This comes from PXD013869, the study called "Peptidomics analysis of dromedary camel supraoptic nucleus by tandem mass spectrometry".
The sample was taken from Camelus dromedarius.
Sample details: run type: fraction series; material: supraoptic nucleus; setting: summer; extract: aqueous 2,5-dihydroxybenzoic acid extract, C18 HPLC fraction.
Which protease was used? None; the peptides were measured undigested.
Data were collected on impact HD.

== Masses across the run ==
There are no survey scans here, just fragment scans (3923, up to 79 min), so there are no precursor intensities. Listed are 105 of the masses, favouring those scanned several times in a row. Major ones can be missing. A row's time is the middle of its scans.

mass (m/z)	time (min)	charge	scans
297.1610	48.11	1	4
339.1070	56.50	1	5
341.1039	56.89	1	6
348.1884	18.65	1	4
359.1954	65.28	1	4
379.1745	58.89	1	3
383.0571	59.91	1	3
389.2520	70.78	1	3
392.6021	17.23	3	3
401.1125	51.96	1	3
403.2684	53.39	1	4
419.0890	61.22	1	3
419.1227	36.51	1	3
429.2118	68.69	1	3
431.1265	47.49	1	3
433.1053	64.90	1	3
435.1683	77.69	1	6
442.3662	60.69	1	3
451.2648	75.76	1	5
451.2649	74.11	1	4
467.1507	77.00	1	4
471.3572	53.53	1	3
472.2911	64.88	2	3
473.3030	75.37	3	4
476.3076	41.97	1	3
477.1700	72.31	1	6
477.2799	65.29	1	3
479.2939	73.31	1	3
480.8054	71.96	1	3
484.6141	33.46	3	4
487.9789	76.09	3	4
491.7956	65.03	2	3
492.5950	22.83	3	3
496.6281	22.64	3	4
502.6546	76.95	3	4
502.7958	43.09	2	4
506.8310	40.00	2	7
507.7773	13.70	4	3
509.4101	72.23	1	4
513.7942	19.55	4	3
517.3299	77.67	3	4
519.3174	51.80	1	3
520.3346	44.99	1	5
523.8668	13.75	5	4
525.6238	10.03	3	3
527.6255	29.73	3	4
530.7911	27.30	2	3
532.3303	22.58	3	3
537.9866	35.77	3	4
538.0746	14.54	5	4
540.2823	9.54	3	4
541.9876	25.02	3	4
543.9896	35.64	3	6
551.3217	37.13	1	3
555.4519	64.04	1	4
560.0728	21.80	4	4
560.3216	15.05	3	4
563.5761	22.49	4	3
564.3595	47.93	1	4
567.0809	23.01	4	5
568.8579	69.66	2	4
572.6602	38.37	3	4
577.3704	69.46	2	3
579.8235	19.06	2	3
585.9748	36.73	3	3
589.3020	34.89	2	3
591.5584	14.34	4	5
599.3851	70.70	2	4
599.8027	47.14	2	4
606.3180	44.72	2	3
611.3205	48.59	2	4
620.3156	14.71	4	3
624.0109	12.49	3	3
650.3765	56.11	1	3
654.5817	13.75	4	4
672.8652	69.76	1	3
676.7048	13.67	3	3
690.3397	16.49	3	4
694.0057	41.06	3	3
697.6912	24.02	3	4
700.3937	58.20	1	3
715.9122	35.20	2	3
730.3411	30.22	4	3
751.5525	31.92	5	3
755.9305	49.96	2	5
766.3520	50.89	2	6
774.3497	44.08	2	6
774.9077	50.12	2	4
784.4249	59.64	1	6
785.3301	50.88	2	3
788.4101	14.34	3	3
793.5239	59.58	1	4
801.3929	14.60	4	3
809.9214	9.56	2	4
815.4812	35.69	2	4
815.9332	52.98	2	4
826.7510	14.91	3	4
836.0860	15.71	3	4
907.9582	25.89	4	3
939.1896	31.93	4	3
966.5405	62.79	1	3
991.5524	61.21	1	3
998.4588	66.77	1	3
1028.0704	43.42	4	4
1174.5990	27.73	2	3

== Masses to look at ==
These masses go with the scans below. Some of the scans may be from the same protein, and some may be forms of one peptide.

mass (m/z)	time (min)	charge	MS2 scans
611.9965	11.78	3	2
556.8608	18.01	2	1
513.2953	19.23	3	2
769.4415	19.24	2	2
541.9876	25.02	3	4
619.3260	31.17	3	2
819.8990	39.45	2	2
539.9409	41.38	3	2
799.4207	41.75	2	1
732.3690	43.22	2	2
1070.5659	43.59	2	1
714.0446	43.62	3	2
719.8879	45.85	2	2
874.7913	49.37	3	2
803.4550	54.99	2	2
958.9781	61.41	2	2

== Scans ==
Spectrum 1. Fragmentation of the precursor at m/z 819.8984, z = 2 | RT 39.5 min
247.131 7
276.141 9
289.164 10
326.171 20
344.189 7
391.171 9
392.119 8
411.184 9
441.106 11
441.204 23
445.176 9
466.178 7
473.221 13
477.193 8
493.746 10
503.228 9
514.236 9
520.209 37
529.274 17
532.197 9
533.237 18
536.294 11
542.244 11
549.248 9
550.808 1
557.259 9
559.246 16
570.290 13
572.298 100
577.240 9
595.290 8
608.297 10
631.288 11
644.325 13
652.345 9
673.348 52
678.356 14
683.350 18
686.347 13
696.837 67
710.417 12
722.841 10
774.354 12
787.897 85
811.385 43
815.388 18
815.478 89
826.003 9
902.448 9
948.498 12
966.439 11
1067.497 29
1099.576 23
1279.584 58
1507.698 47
Top candidate: KM(ox)DEGNFKTPDIDL
Confidence: very high
Assigned peaks:
  572.298 y5
  787.897 p-CH4SO++
  696.837 b12++
  1279.584 b11
  673.348 y6
  1507.698 b13
  811.385 p-NH3++
  520.209 b4
  1067.497 b9
  441.204 internal PDID
  326.171 internal PDI
  948.498 y8
  774.354 b7-CH4SO
  631.288 b11-H2O++
  966.439 b8
  902.448 b8-CH4SO
  391.171 b3
  549.248 a5
  276.141 b2
  577.240 b5
  392.119 internal M(ox)DE
  247.131 y2

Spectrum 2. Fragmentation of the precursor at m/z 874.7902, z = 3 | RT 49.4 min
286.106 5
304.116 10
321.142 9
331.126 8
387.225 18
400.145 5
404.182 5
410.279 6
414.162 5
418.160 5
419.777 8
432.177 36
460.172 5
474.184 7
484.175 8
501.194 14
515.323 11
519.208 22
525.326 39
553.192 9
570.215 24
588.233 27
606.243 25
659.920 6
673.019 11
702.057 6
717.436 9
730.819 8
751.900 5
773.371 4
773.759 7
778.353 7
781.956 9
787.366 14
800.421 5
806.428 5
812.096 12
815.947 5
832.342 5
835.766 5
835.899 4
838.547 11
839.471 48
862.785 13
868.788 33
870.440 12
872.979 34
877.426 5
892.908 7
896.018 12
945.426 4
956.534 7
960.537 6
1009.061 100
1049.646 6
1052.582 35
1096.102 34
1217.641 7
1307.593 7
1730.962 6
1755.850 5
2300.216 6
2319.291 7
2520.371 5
Top candidate: TSDQSSPEIDEDRIPNPLLKPALS
Confidence: very high
Assigned peaks:
  1009.061 y18++
  839.471 y15++
  525.326 y10++
  432.177 b4
  1052.582 y19++
  1096.102 y20++
  868.788 p-H2O+++
  588.233 b6-H2O
  606.243 b6
  519.208 b5
  387.225 y4
  787.366 b14++
  501.194 b5-H2O
  812.096 y22+++
  896.018 y16++
  515.323 y5
  838.547 y8
  304.116 b3
  717.436 y13++
  781.956 y14++
  419.777 y8++
  730.819 b13++
  331.126 internal SDQ
  773.759 y21+++
  892.908 b16++
  1217.641 y22++
  778.353 b14-H2O++
  1049.646 y10
  960.537 y17++
  410.279 internal LKPA
  659.920 y12++
  414.162 b4-H2O
  418.160 internal SDQS
  286.106 b3-H2O
  404.182 a4
  832.342 b8
  945.426 b9

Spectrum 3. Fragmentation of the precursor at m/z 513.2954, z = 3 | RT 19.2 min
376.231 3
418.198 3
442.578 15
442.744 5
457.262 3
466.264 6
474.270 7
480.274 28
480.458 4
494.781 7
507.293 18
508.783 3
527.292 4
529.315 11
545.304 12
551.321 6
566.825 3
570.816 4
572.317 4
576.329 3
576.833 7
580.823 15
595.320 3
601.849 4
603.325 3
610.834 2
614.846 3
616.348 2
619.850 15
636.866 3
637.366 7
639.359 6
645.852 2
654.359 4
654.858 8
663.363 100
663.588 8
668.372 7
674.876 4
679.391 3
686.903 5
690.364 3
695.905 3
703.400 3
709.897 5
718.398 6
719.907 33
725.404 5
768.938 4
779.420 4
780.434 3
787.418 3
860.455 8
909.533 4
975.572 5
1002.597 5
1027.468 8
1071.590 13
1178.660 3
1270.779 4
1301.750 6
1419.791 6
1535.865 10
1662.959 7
Top candidate: VLSSKDKTNVKTAF
Confidence: very high
Assigned peaks:
  663.363 y12++
  719.907 y13++
  480.274 y13+++
  507.293 p-H2O+++
  619.850 y11++
  442.578 y12+++
  654.858 y12-NH3++
  466.264 y4
  1301.750 b12
  686.903 b13++
  654.359 y12-H2O++
  576.329 y10++
  679.391 y6
  780.434 y7
  418.198 internal SSKD
  610.834 y11-H2O++

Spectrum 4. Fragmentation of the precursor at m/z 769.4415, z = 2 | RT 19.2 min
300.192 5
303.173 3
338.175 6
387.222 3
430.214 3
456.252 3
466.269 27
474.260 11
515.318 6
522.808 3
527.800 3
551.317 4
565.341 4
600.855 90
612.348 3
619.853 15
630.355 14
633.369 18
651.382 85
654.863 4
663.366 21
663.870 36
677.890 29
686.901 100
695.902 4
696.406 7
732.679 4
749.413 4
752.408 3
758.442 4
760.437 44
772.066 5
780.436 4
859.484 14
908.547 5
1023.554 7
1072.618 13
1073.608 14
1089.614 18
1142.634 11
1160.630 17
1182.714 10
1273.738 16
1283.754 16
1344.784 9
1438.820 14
The same neutral mass as scan 3, at another charge and at about the same time. Recurring here: that scan's b13++, y4, y7, y11++ and y12++.
Top candidate: VLSSKDKTNVKTAF
Confidence: very high
Assigned peaks:
  686.901 b13++
  600.855 b11++
  651.382 b12++
  760.437 p-H2O++
  677.890 b13-H2O++
  466.269 y4
  663.366 y12++
  1283.754 b12-H2O
  619.853 y11++
  630.355 b6
  1073.608 b10 isotope
  1438.820 y13
  859.484 b8
  1072.618 b10
  1182.714 b11-H2O
  1023.554 y9
  338.175 y3
  515.318 b5
  908.547 y8
  300.192 b3
  780.436 y7
  758.442 b7
  565.341 y5
  654.863 y12-NH3++
  303.173 internal SSK
  612.348 b6-H2O
  527.800 b10-H2O++
  387.222 b4

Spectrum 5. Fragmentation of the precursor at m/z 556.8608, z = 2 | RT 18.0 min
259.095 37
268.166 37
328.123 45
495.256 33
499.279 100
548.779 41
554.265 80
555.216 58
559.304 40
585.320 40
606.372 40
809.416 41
Top candidate: ALLGSGAKVIAL
Confidence: low
Assigned peaks:
  499.279 b6

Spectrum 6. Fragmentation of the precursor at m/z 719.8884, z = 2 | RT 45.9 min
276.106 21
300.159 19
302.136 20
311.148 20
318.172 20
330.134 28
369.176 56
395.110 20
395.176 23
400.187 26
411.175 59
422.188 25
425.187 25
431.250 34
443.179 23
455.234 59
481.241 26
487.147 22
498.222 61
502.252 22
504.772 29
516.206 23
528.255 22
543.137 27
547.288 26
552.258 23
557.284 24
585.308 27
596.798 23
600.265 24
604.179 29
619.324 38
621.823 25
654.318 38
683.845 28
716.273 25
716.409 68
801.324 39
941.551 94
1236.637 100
Top candidate: PAAEEPSRAVLDAL
Confidence: very high
Assigned peaks:
  1236.637 b12
  941.551 y9
  498.222 b5
  455.234 b9++
  369.176 b4
  654.318 b13++
  431.250 y4
  504.772 b10++
  330.134 internal AEE
  443.179 internal EEPS
  318.172 y3
  300.159 y3-H2O

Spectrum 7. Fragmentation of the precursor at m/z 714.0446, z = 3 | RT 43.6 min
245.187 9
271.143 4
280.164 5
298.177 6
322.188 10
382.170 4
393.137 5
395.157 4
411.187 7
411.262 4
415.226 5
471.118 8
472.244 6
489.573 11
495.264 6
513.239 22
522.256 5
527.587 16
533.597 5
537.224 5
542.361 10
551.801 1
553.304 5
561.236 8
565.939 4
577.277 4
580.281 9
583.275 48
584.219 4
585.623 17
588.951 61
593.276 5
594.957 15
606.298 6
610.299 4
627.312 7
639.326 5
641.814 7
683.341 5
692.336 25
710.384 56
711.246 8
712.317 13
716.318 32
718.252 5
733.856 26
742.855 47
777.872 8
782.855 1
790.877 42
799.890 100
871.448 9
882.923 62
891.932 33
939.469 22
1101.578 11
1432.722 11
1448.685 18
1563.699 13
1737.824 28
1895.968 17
Top candidate: HAIEEYKPQDATTNPSLIL
Confidence: very high
Assigned peaks:
  799.890 b14++
  882.923 b16-H2O++
  742.855 b13++
  790.877 b14-H2O++
  891.932 b16++
  733.856 b13-H2O++
  692.336 b12++
  939.469 b17-H2O++
  513.239 internal PQDAT
  1895.968 b17
  322.188 b3
  542.361 y5
  580.281 b5
  871.448 b7
  245.187 y2
  641.814 b11++
  298.177 internal PSL
  606.298 b10++
  280.164 internal PSL-H2O
  683.341 b12-H2O++
  411.262 internal PSLI

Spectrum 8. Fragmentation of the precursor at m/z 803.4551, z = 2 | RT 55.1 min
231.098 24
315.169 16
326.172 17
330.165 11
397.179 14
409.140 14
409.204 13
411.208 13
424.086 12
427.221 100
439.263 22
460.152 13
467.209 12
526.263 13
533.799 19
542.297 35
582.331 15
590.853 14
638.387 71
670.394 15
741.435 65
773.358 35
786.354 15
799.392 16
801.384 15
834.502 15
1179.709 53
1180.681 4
Top candidate: NLSNLKAPLDIPVPD
Confidence: very high
Assigned peaks:
  427.221 y4
  741.435 b7
  1179.709 b11
  542.297 b5
  231.098 y2
  439.263 internal PLDI
  533.799 b10++
  326.172 internal PLD
  315.169 b3
  670.394 b6
  411.208 b4-H2O
  409.204 y4-H2O
  330.165 y3

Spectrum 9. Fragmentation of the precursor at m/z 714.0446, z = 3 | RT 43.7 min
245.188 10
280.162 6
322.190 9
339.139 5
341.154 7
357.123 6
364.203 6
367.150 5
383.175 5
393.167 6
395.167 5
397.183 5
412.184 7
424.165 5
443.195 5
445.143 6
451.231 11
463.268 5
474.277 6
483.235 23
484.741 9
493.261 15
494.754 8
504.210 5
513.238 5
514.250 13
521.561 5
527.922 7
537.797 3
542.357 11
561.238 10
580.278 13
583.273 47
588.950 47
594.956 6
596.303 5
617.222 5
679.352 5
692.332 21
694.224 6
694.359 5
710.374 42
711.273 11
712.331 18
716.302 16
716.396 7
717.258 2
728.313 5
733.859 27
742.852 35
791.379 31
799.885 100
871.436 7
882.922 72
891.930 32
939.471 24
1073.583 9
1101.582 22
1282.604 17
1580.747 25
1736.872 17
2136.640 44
The same precursor as scan 7 and at about the same time. Shared peaks include that scan's b5, b7, b12++, b13++, b14++, b16++, y2 and y5.
Top candidate: HAIEEYKPQDATTNPSLIL
Confidence: very high
Assigned peaks:
  799.885 b14++
  882.922 b16-H2O++
  742.852 b13++
  891.930 b16++
  791.379 b14-NH3++
  733.859 b13-H2O++
  1580.747 b14-H2O
  939.471 b17-H2O++
  692.332 b12++
  1282.604 b11
  580.278 b5
  451.231 b4
  542.357 y5
  245.188 y2
  322.190 b3
  484.741 b8++
  412.184 internal PQDA
  871.436 b7
  513.238 internal PQDAT

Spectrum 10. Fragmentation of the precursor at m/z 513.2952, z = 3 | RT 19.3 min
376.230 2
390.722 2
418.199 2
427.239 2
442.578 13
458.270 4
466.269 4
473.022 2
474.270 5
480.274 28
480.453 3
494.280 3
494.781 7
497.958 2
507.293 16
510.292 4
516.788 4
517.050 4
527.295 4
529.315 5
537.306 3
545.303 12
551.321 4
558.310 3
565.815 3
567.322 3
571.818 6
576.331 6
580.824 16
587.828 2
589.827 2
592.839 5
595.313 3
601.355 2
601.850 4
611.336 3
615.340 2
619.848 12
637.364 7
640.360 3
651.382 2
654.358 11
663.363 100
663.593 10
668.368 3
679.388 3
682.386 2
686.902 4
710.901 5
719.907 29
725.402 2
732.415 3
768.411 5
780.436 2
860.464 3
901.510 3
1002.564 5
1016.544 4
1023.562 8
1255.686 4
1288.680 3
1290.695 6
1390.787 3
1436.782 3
The same precursor as scan 3 and at about the same time. The peaks in common include that scan's y6, y7, y10++, y11++, y12++, y12+++, y13++ and y13+++.
Top candidate: VLSSKDKTNVKTAF
Confidence: very high
Assigned peaks:
  663.363 y12++
  719.907 y13++
  480.274 y13+++
  507.293 p-H2O+++
  442.578 y12+++
  619.848 y11++
  654.358 y12-H2O++
  1023.562 y9
  576.331 y10++
  710.901 y13-H2O++
  466.269 y4
  686.902 b13++
  567.322 y10-H2O++
  679.388 y6
  611.336 y11-NH3++
  418.199 internal SSKD
  390.722 y7++
  651.382 b12++
  780.436 y7

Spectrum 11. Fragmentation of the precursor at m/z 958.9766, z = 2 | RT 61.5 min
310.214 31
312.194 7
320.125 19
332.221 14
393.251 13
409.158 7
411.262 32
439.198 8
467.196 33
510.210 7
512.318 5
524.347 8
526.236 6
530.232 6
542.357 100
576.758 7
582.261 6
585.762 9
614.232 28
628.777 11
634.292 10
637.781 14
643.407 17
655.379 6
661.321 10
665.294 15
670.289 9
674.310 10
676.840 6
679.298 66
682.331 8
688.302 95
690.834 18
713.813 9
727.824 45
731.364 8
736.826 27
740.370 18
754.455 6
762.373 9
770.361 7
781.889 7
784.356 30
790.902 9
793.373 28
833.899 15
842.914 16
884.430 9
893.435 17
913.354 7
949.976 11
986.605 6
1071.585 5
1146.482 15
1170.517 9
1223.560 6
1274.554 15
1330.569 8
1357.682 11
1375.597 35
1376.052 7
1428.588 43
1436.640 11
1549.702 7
Top candidate: (ac)-YGGFM(ox)TSEKSQTPLVTL
Confidence: very high
Assigned peaks:
  542.357 y5
  688.302 b12++
  679.298 b12-H2O++
  727.824 b13-H2O++
  1375.597 b12
  467.196 b4
  411.262 internal TPLV
  310.214 internal PLV
  784.356 b14-H2O++
  614.232 b5
  793.373 b14++
  736.826 b13++
  320.125 b3
  893.435 b16++
  643.407 y6
  842.914 b15++
  833.899 b15-H2O++
  1274.554 b11
  1146.482 b10
  332.221 y3
  637.781 b11++
  949.976 p-H2O++
  628.777 b11-H2O++
  790.902 y14-NH3++
  884.430 b16-H2O++
  524.347 y5-H2O
  439.198 a4
  312.194 internal TPL
  409.158 internal GGFM(ox)
  913.354 b8-H2O
  530.232 b9++
  986.605 y9
  754.455 y7-NH3

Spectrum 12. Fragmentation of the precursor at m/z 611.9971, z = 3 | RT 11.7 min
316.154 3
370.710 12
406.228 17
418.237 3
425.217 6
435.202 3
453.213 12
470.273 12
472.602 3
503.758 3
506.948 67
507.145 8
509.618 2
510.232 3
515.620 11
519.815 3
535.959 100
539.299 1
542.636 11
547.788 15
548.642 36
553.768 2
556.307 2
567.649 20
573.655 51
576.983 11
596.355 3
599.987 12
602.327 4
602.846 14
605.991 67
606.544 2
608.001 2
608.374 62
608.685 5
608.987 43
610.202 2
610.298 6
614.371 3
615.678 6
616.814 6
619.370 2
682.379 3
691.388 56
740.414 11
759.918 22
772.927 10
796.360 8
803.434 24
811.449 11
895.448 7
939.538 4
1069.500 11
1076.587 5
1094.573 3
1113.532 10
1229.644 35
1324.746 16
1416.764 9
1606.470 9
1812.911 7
Top candidate: DLSHGSAQVKAHGKKVGD
Confidence: very high
Assigned peaks:
  535.959 y16+++
  605.991 p-H2O+++
  506.948 y15+++
  691.388 y14++
  573.655 y17+++
  803.434 y16++
  759.918 y15++
  406.228 y8++
  1324.746 y13
  547.788 b11++
  470.273 y9++
  453.213 b4
  370.710 y7++
  740.414 y7
  811.449 y8
  772.927 b15++
  1416.764 b14
  796.360 b8
  895.448 b9
  425.217 a4
  939.538 y9
  519.815 y10++
  316.154 b3
  503.758 b10-NH3++
  510.232 b5
  418.237 y4
  682.379 y14-H2O++
  1094.573 b11
  435.202 b4-H2O

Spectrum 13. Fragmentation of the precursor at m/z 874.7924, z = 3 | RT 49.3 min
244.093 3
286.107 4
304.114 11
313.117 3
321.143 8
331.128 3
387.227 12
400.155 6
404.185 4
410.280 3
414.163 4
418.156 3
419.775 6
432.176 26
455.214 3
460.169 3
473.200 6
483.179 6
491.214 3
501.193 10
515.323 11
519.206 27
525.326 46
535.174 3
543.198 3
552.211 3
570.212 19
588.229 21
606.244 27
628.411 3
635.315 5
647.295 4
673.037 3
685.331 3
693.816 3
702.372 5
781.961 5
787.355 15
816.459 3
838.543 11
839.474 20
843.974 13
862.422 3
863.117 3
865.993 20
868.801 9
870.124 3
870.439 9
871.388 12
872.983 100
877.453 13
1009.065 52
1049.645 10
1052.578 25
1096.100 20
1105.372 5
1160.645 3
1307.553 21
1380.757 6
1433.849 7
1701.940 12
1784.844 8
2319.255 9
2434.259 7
The same precursor as scan 2 and at about the same time. Shared peaks include scan 2's y8++, y10, y10++, y14++, y15++, y18++, y19++ and y20++.
Top candidate: TSDQSSPEIDEDRIPNPLLKPALS
Confidence: very high
Assigned peaks:
  1009.065 y18++
  525.326 y10++
  519.206 b5
  606.244 b6
  432.176 b4
  1052.578 y19++
  588.229 b6-H2O
  839.474 y15++
  1096.100 y20++
  787.355 b14++
  387.227 y4
  304.114 b3
  838.543 y8
  515.323 y5
  1049.645 y10
  501.193 b5-H2O
  868.801 p-H2O+++
  2319.255 y21
  1784.844 b16
  2434.259 y22
  1433.849 y13
  419.775 y8++
  781.961 y14++
  286.107 b3-H2O
  414.163 b4-H2O
  404.185 a4
  244.093 internal DQ
  410.280 internal LKPA
  418.156 internal SDQS
  628.411 y6
  331.128 internal SDQ
  491.214 a5
  313.117 internal SDQ-H2O
  455.214 internal PEID

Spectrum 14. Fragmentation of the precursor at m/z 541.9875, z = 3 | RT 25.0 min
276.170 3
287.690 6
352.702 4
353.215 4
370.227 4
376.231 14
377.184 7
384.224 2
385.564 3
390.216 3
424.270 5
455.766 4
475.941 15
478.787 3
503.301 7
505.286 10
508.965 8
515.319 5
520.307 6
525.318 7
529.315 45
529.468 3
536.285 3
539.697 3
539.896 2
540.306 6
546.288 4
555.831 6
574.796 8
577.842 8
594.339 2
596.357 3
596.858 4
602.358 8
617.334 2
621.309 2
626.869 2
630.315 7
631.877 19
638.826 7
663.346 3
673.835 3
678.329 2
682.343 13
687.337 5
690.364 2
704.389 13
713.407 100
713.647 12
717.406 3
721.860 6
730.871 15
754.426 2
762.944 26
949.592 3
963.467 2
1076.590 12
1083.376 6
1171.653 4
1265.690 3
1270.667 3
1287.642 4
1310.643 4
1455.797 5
Top candidate: no peptide assigned

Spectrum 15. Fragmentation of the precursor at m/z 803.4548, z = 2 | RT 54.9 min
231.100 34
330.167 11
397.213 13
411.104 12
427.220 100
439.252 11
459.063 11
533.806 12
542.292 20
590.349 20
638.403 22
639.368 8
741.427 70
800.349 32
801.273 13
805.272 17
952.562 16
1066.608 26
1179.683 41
The same precursor as scan 8 and at about the same time. Shared peaks include that scan's b5, b7, b10++, b11, y2, y3 and y4.
Top candidate: NLSNLKAPLDIPVPD
Confidence: high
Assigned peaks:
  427.220 y4
  741.427 b7
  1179.683 b11
  231.100 y2
  1066.608 b10
  590.349 b11++
  542.292 b5
  397.213 internal APLD
  533.806 b10++
  439.252 internal PLDI
  330.167 y3

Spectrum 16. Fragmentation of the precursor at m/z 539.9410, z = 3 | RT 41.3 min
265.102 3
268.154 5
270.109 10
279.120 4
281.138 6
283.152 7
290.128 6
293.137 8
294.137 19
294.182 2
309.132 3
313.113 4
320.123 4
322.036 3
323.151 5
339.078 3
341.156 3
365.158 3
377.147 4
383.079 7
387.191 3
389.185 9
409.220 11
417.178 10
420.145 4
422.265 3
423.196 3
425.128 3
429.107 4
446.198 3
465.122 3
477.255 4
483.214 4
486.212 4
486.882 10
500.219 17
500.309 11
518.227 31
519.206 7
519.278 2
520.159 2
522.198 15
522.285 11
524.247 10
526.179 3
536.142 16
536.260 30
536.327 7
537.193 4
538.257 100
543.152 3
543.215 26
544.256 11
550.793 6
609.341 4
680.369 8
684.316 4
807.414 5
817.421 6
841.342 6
Top candidate: PGDFTPSVHASLDKF
Confidence: very high
Assigned peaks:
  518.227 b5
  500.219 b5-H2O
  409.220 internal HASL
  417.178 b4
  270.109 b3
  389.185 a4
  680.369 y6
  817.421 y7
  550.793 y10++
  320.123 internal GDF
  387.191 internal ASLD
  294.182 y2

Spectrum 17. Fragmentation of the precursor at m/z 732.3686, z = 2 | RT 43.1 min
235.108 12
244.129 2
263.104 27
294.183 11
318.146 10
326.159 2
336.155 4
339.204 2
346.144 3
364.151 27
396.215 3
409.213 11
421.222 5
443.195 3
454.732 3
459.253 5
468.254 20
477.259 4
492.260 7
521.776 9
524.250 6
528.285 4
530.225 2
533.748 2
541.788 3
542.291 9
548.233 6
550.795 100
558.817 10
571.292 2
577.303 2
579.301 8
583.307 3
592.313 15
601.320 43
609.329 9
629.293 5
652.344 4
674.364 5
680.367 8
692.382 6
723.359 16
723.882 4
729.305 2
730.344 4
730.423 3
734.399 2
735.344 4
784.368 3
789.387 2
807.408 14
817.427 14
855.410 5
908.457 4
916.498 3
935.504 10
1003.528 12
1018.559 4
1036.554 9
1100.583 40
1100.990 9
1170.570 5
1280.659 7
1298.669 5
Against scan 16, the neutral mass is about 154.08 Da lighter. Shared peaks include that scan's y2, y6, y7 and y10++. Shifted by that mass: that scan's b4 to 263.104 (b2 here), b5 to 364.151 (b3 here).
Top candidate: DFTPSVHASLDKF
Confidence: very high
Assigned peaks:
  550.795 y10++
  601.320 y11++
  1100.583 y10
  364.151 b3
  263.104 b2
  723.359 p-H2O++
  817.427 y7
  1003.528 y9
  235.108 a2
  409.213 y3
  294.183 y2
  609.329 y5
  579.301 internal PSVHAS
  680.367 y6
  492.260 internal PSVHA
  548.233 b5
  421.222 internal PSVH
  855.410 b8
  629.293 b6-H2O
  336.155 a3
  346.144 b3-H2O
  541.788 y10-H2O++
  916.498 y8
  443.195 b4-H2O
  784.368 b7
  530.225 b5-H2O
  244.129 internal DK

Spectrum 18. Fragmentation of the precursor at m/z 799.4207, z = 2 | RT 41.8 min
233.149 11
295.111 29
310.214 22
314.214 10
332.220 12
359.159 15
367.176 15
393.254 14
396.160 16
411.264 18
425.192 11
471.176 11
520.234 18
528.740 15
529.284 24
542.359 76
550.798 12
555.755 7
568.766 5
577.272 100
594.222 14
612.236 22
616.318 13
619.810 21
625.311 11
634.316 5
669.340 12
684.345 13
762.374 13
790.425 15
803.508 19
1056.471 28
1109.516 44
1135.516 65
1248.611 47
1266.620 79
Against scan 11, this peptide measures about 319.11 Da lighter. Shared peaks include scan 11's y3 and y5. Moved by the same mass, divided by the ion's charge: that scan's b12 to 1056.471 (b9 here), b12++ to 528.740 (b9++ here), b13++ to 577.272 (b10++ here).
Top candidate: FM(ox)TSEKSQTPLVTL
Confidence: very high
Assigned peaks:
  577.272 b10++
  1266.620 b11
  542.359 y5
  1135.516 b10-H2O
  1248.611 b11-H2O
  295.111 b2
  1056.471 b9
  612.236 b5
  310.214 internal PLV
  411.264 internal TPLV
  520.234 b9-NH3++
  396.160 b3
  528.740 b9++
  594.222 b5-H2O
  332.220 y3
  233.149 y2
  314.214 y3-H2O

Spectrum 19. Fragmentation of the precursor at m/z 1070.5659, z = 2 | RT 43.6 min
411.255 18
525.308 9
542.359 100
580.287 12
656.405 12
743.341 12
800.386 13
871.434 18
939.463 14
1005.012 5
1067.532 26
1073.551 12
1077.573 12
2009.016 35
Top candidate: HAIEEYKPQDATTNPSLIL
Confidence: high
Assigned peaks:
  542.359 y5
  2009.016 b18
  871.434 b7
  939.463 b17-H2O++
  656.405 y6
  743.341 b6
  1005.012 b18++

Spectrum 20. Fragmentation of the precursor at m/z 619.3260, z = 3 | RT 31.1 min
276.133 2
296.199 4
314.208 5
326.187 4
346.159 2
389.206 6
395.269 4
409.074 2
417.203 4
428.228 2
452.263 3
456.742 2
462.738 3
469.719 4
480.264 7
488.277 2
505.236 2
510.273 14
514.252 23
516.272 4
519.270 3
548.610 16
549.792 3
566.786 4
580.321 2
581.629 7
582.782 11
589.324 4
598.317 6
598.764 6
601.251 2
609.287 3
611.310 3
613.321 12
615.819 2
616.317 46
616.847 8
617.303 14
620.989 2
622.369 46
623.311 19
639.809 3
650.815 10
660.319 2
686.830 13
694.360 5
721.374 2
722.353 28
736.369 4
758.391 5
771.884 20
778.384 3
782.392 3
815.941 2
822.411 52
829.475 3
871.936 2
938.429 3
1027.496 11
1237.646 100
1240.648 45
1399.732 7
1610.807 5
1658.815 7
Top candidate: LVTVAAHHPGDFTPSVHA
Confidence: very high
Assigned peaks:
  822.411 y16++
  514.252 y10++
  771.884 y15++
  548.610 y16+++
  510.273 y5
  686.830 y13++
  613.321 p-H2O+++
  1027.496 y10
  582.782 y11++
  581.629 y17+++
  314.208 b3
  758.391 y7
  417.203 internal AAHH
  296.199 b3-H2O
  326.187 y3
  395.269 b4-H2O
  829.475 b8
  611.310 y6
  549.792 b11++
  871.936 y17++

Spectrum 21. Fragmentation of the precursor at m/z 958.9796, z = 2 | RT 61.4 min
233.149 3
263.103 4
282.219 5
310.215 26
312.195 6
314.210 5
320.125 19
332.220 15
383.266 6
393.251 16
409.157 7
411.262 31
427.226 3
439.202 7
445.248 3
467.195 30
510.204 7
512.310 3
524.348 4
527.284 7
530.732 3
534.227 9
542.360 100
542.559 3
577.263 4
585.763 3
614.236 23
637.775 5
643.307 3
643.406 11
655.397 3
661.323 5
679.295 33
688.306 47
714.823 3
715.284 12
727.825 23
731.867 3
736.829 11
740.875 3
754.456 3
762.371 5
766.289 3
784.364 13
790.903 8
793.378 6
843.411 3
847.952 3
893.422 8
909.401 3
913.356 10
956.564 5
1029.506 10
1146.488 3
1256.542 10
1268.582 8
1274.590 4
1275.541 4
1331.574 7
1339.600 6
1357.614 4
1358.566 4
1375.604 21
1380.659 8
Same precursor as scan 11 and at about the same time. Recurring here: that scan's b12, b12++, b13++, b14++, b16++, y3, y5 and y6.
Top candidate: (ac)-YGGFM(ox)TSEKSQTPLVTL
Confidence: very high
Assigned peaks:
  542.360 y5
  688.306 b12++
  679.295 b12-H2O++
  411.262 internal TPLV
  467.195 b4
  310.215 internal PLV
  727.825 b13-H2O++
  614.236 b5
  1375.604 b12
  320.125 b3
  332.220 y3
  784.364 b14-H2O++
  715.284 b6
  643.406 y6
  736.829 b13++
  1256.542 b11-H2O
  913.356 b8-H2O
  790.903 y14-NH3++
  893.422 b16++
  439.202 a4
  409.157 internal GGFM(ox)
  793.378 b14++
  312.195 internal TPL
  314.210 y3-H2O
  637.775 b11++
  1357.614 b12-H2O
  263.103 b2
  1358.566 b12-NH3
  524.348 y5-H2O
  1146.488 b10
  233.149 y2
  445.248 internal KSQT
  754.456 y7-NH3

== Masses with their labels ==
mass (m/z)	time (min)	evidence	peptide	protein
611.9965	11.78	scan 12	DLSHGSAQVKAHGKKVGD	HBA (or a close relative)
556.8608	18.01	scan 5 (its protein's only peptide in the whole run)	ALLGSGAKVIAL (uncertain)	rRNA adenine N(6)-methyltransferase (A0A5N4CIT0), if the peptide is right (rests on one peptide)
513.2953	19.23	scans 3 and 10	VLSSKDKTNVKTAF	HBA (or a close relative)
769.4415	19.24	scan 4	VLSSKDKTNVKTAF	HBA (or a close relative)
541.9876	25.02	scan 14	not assigned	-
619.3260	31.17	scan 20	LVTVAAHHPGDFTPSVHA	HBA (or a close relative)
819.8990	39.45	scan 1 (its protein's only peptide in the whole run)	KM(ox)DEGNFKTPDIDL	Neural cell adhesion molecule 1 (A0A5N4C8S0) (rests on one peptide)
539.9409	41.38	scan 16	PGDFTPSVHASLDKF	HBA (or a close relative)
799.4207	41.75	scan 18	FM(ox)TSEKSQTPLVTL	POMC
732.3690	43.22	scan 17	DFTPSVHASLDKF	HBA (or a close relative)
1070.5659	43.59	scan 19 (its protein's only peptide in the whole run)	HAIEEYKPQDATTNPSLIL	Transaldolase (A0A5N4BYK1) (rests on one peptide)
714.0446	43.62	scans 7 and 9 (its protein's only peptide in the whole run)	HAIEEYKPQDATTNPSLIL	Transaldolase (A0A5N4BYK1) (rests on one peptide)
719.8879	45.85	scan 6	PAAEEPSRAVLDAL	Microtubule-associated protein 1B (A0A5N4EDJ0)
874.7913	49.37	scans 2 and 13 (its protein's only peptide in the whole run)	TSDQSSPEIDEDRIPNPLLKPALS	Protein phosphatase 1 regulatory subunit 1A (A0A5N4DEY8) (rests on one peptide)
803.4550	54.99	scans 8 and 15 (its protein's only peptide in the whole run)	NLSNLKAPLDIPVPD	Proteasome activator complex subunit 1 (A0A5N4E175) (rests on one peptide)
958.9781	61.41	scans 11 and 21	(ac)-YGGFM(ox)TSEKSQTPLVTL	POMC

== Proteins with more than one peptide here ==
- Scans 3, 4, 10, 12, 16, 17 and 20: 5 peptides of Hemoglobin subunit alpha (HBA, P63106). These scans cover residues 1-14, 47-64 and 106-128 of its 141 residues.
- Scans 11, 18 and 21: 2 peptides of Beta-endorphin (POMC, P01203). These scans cover residues 1-17 of its 31 residues.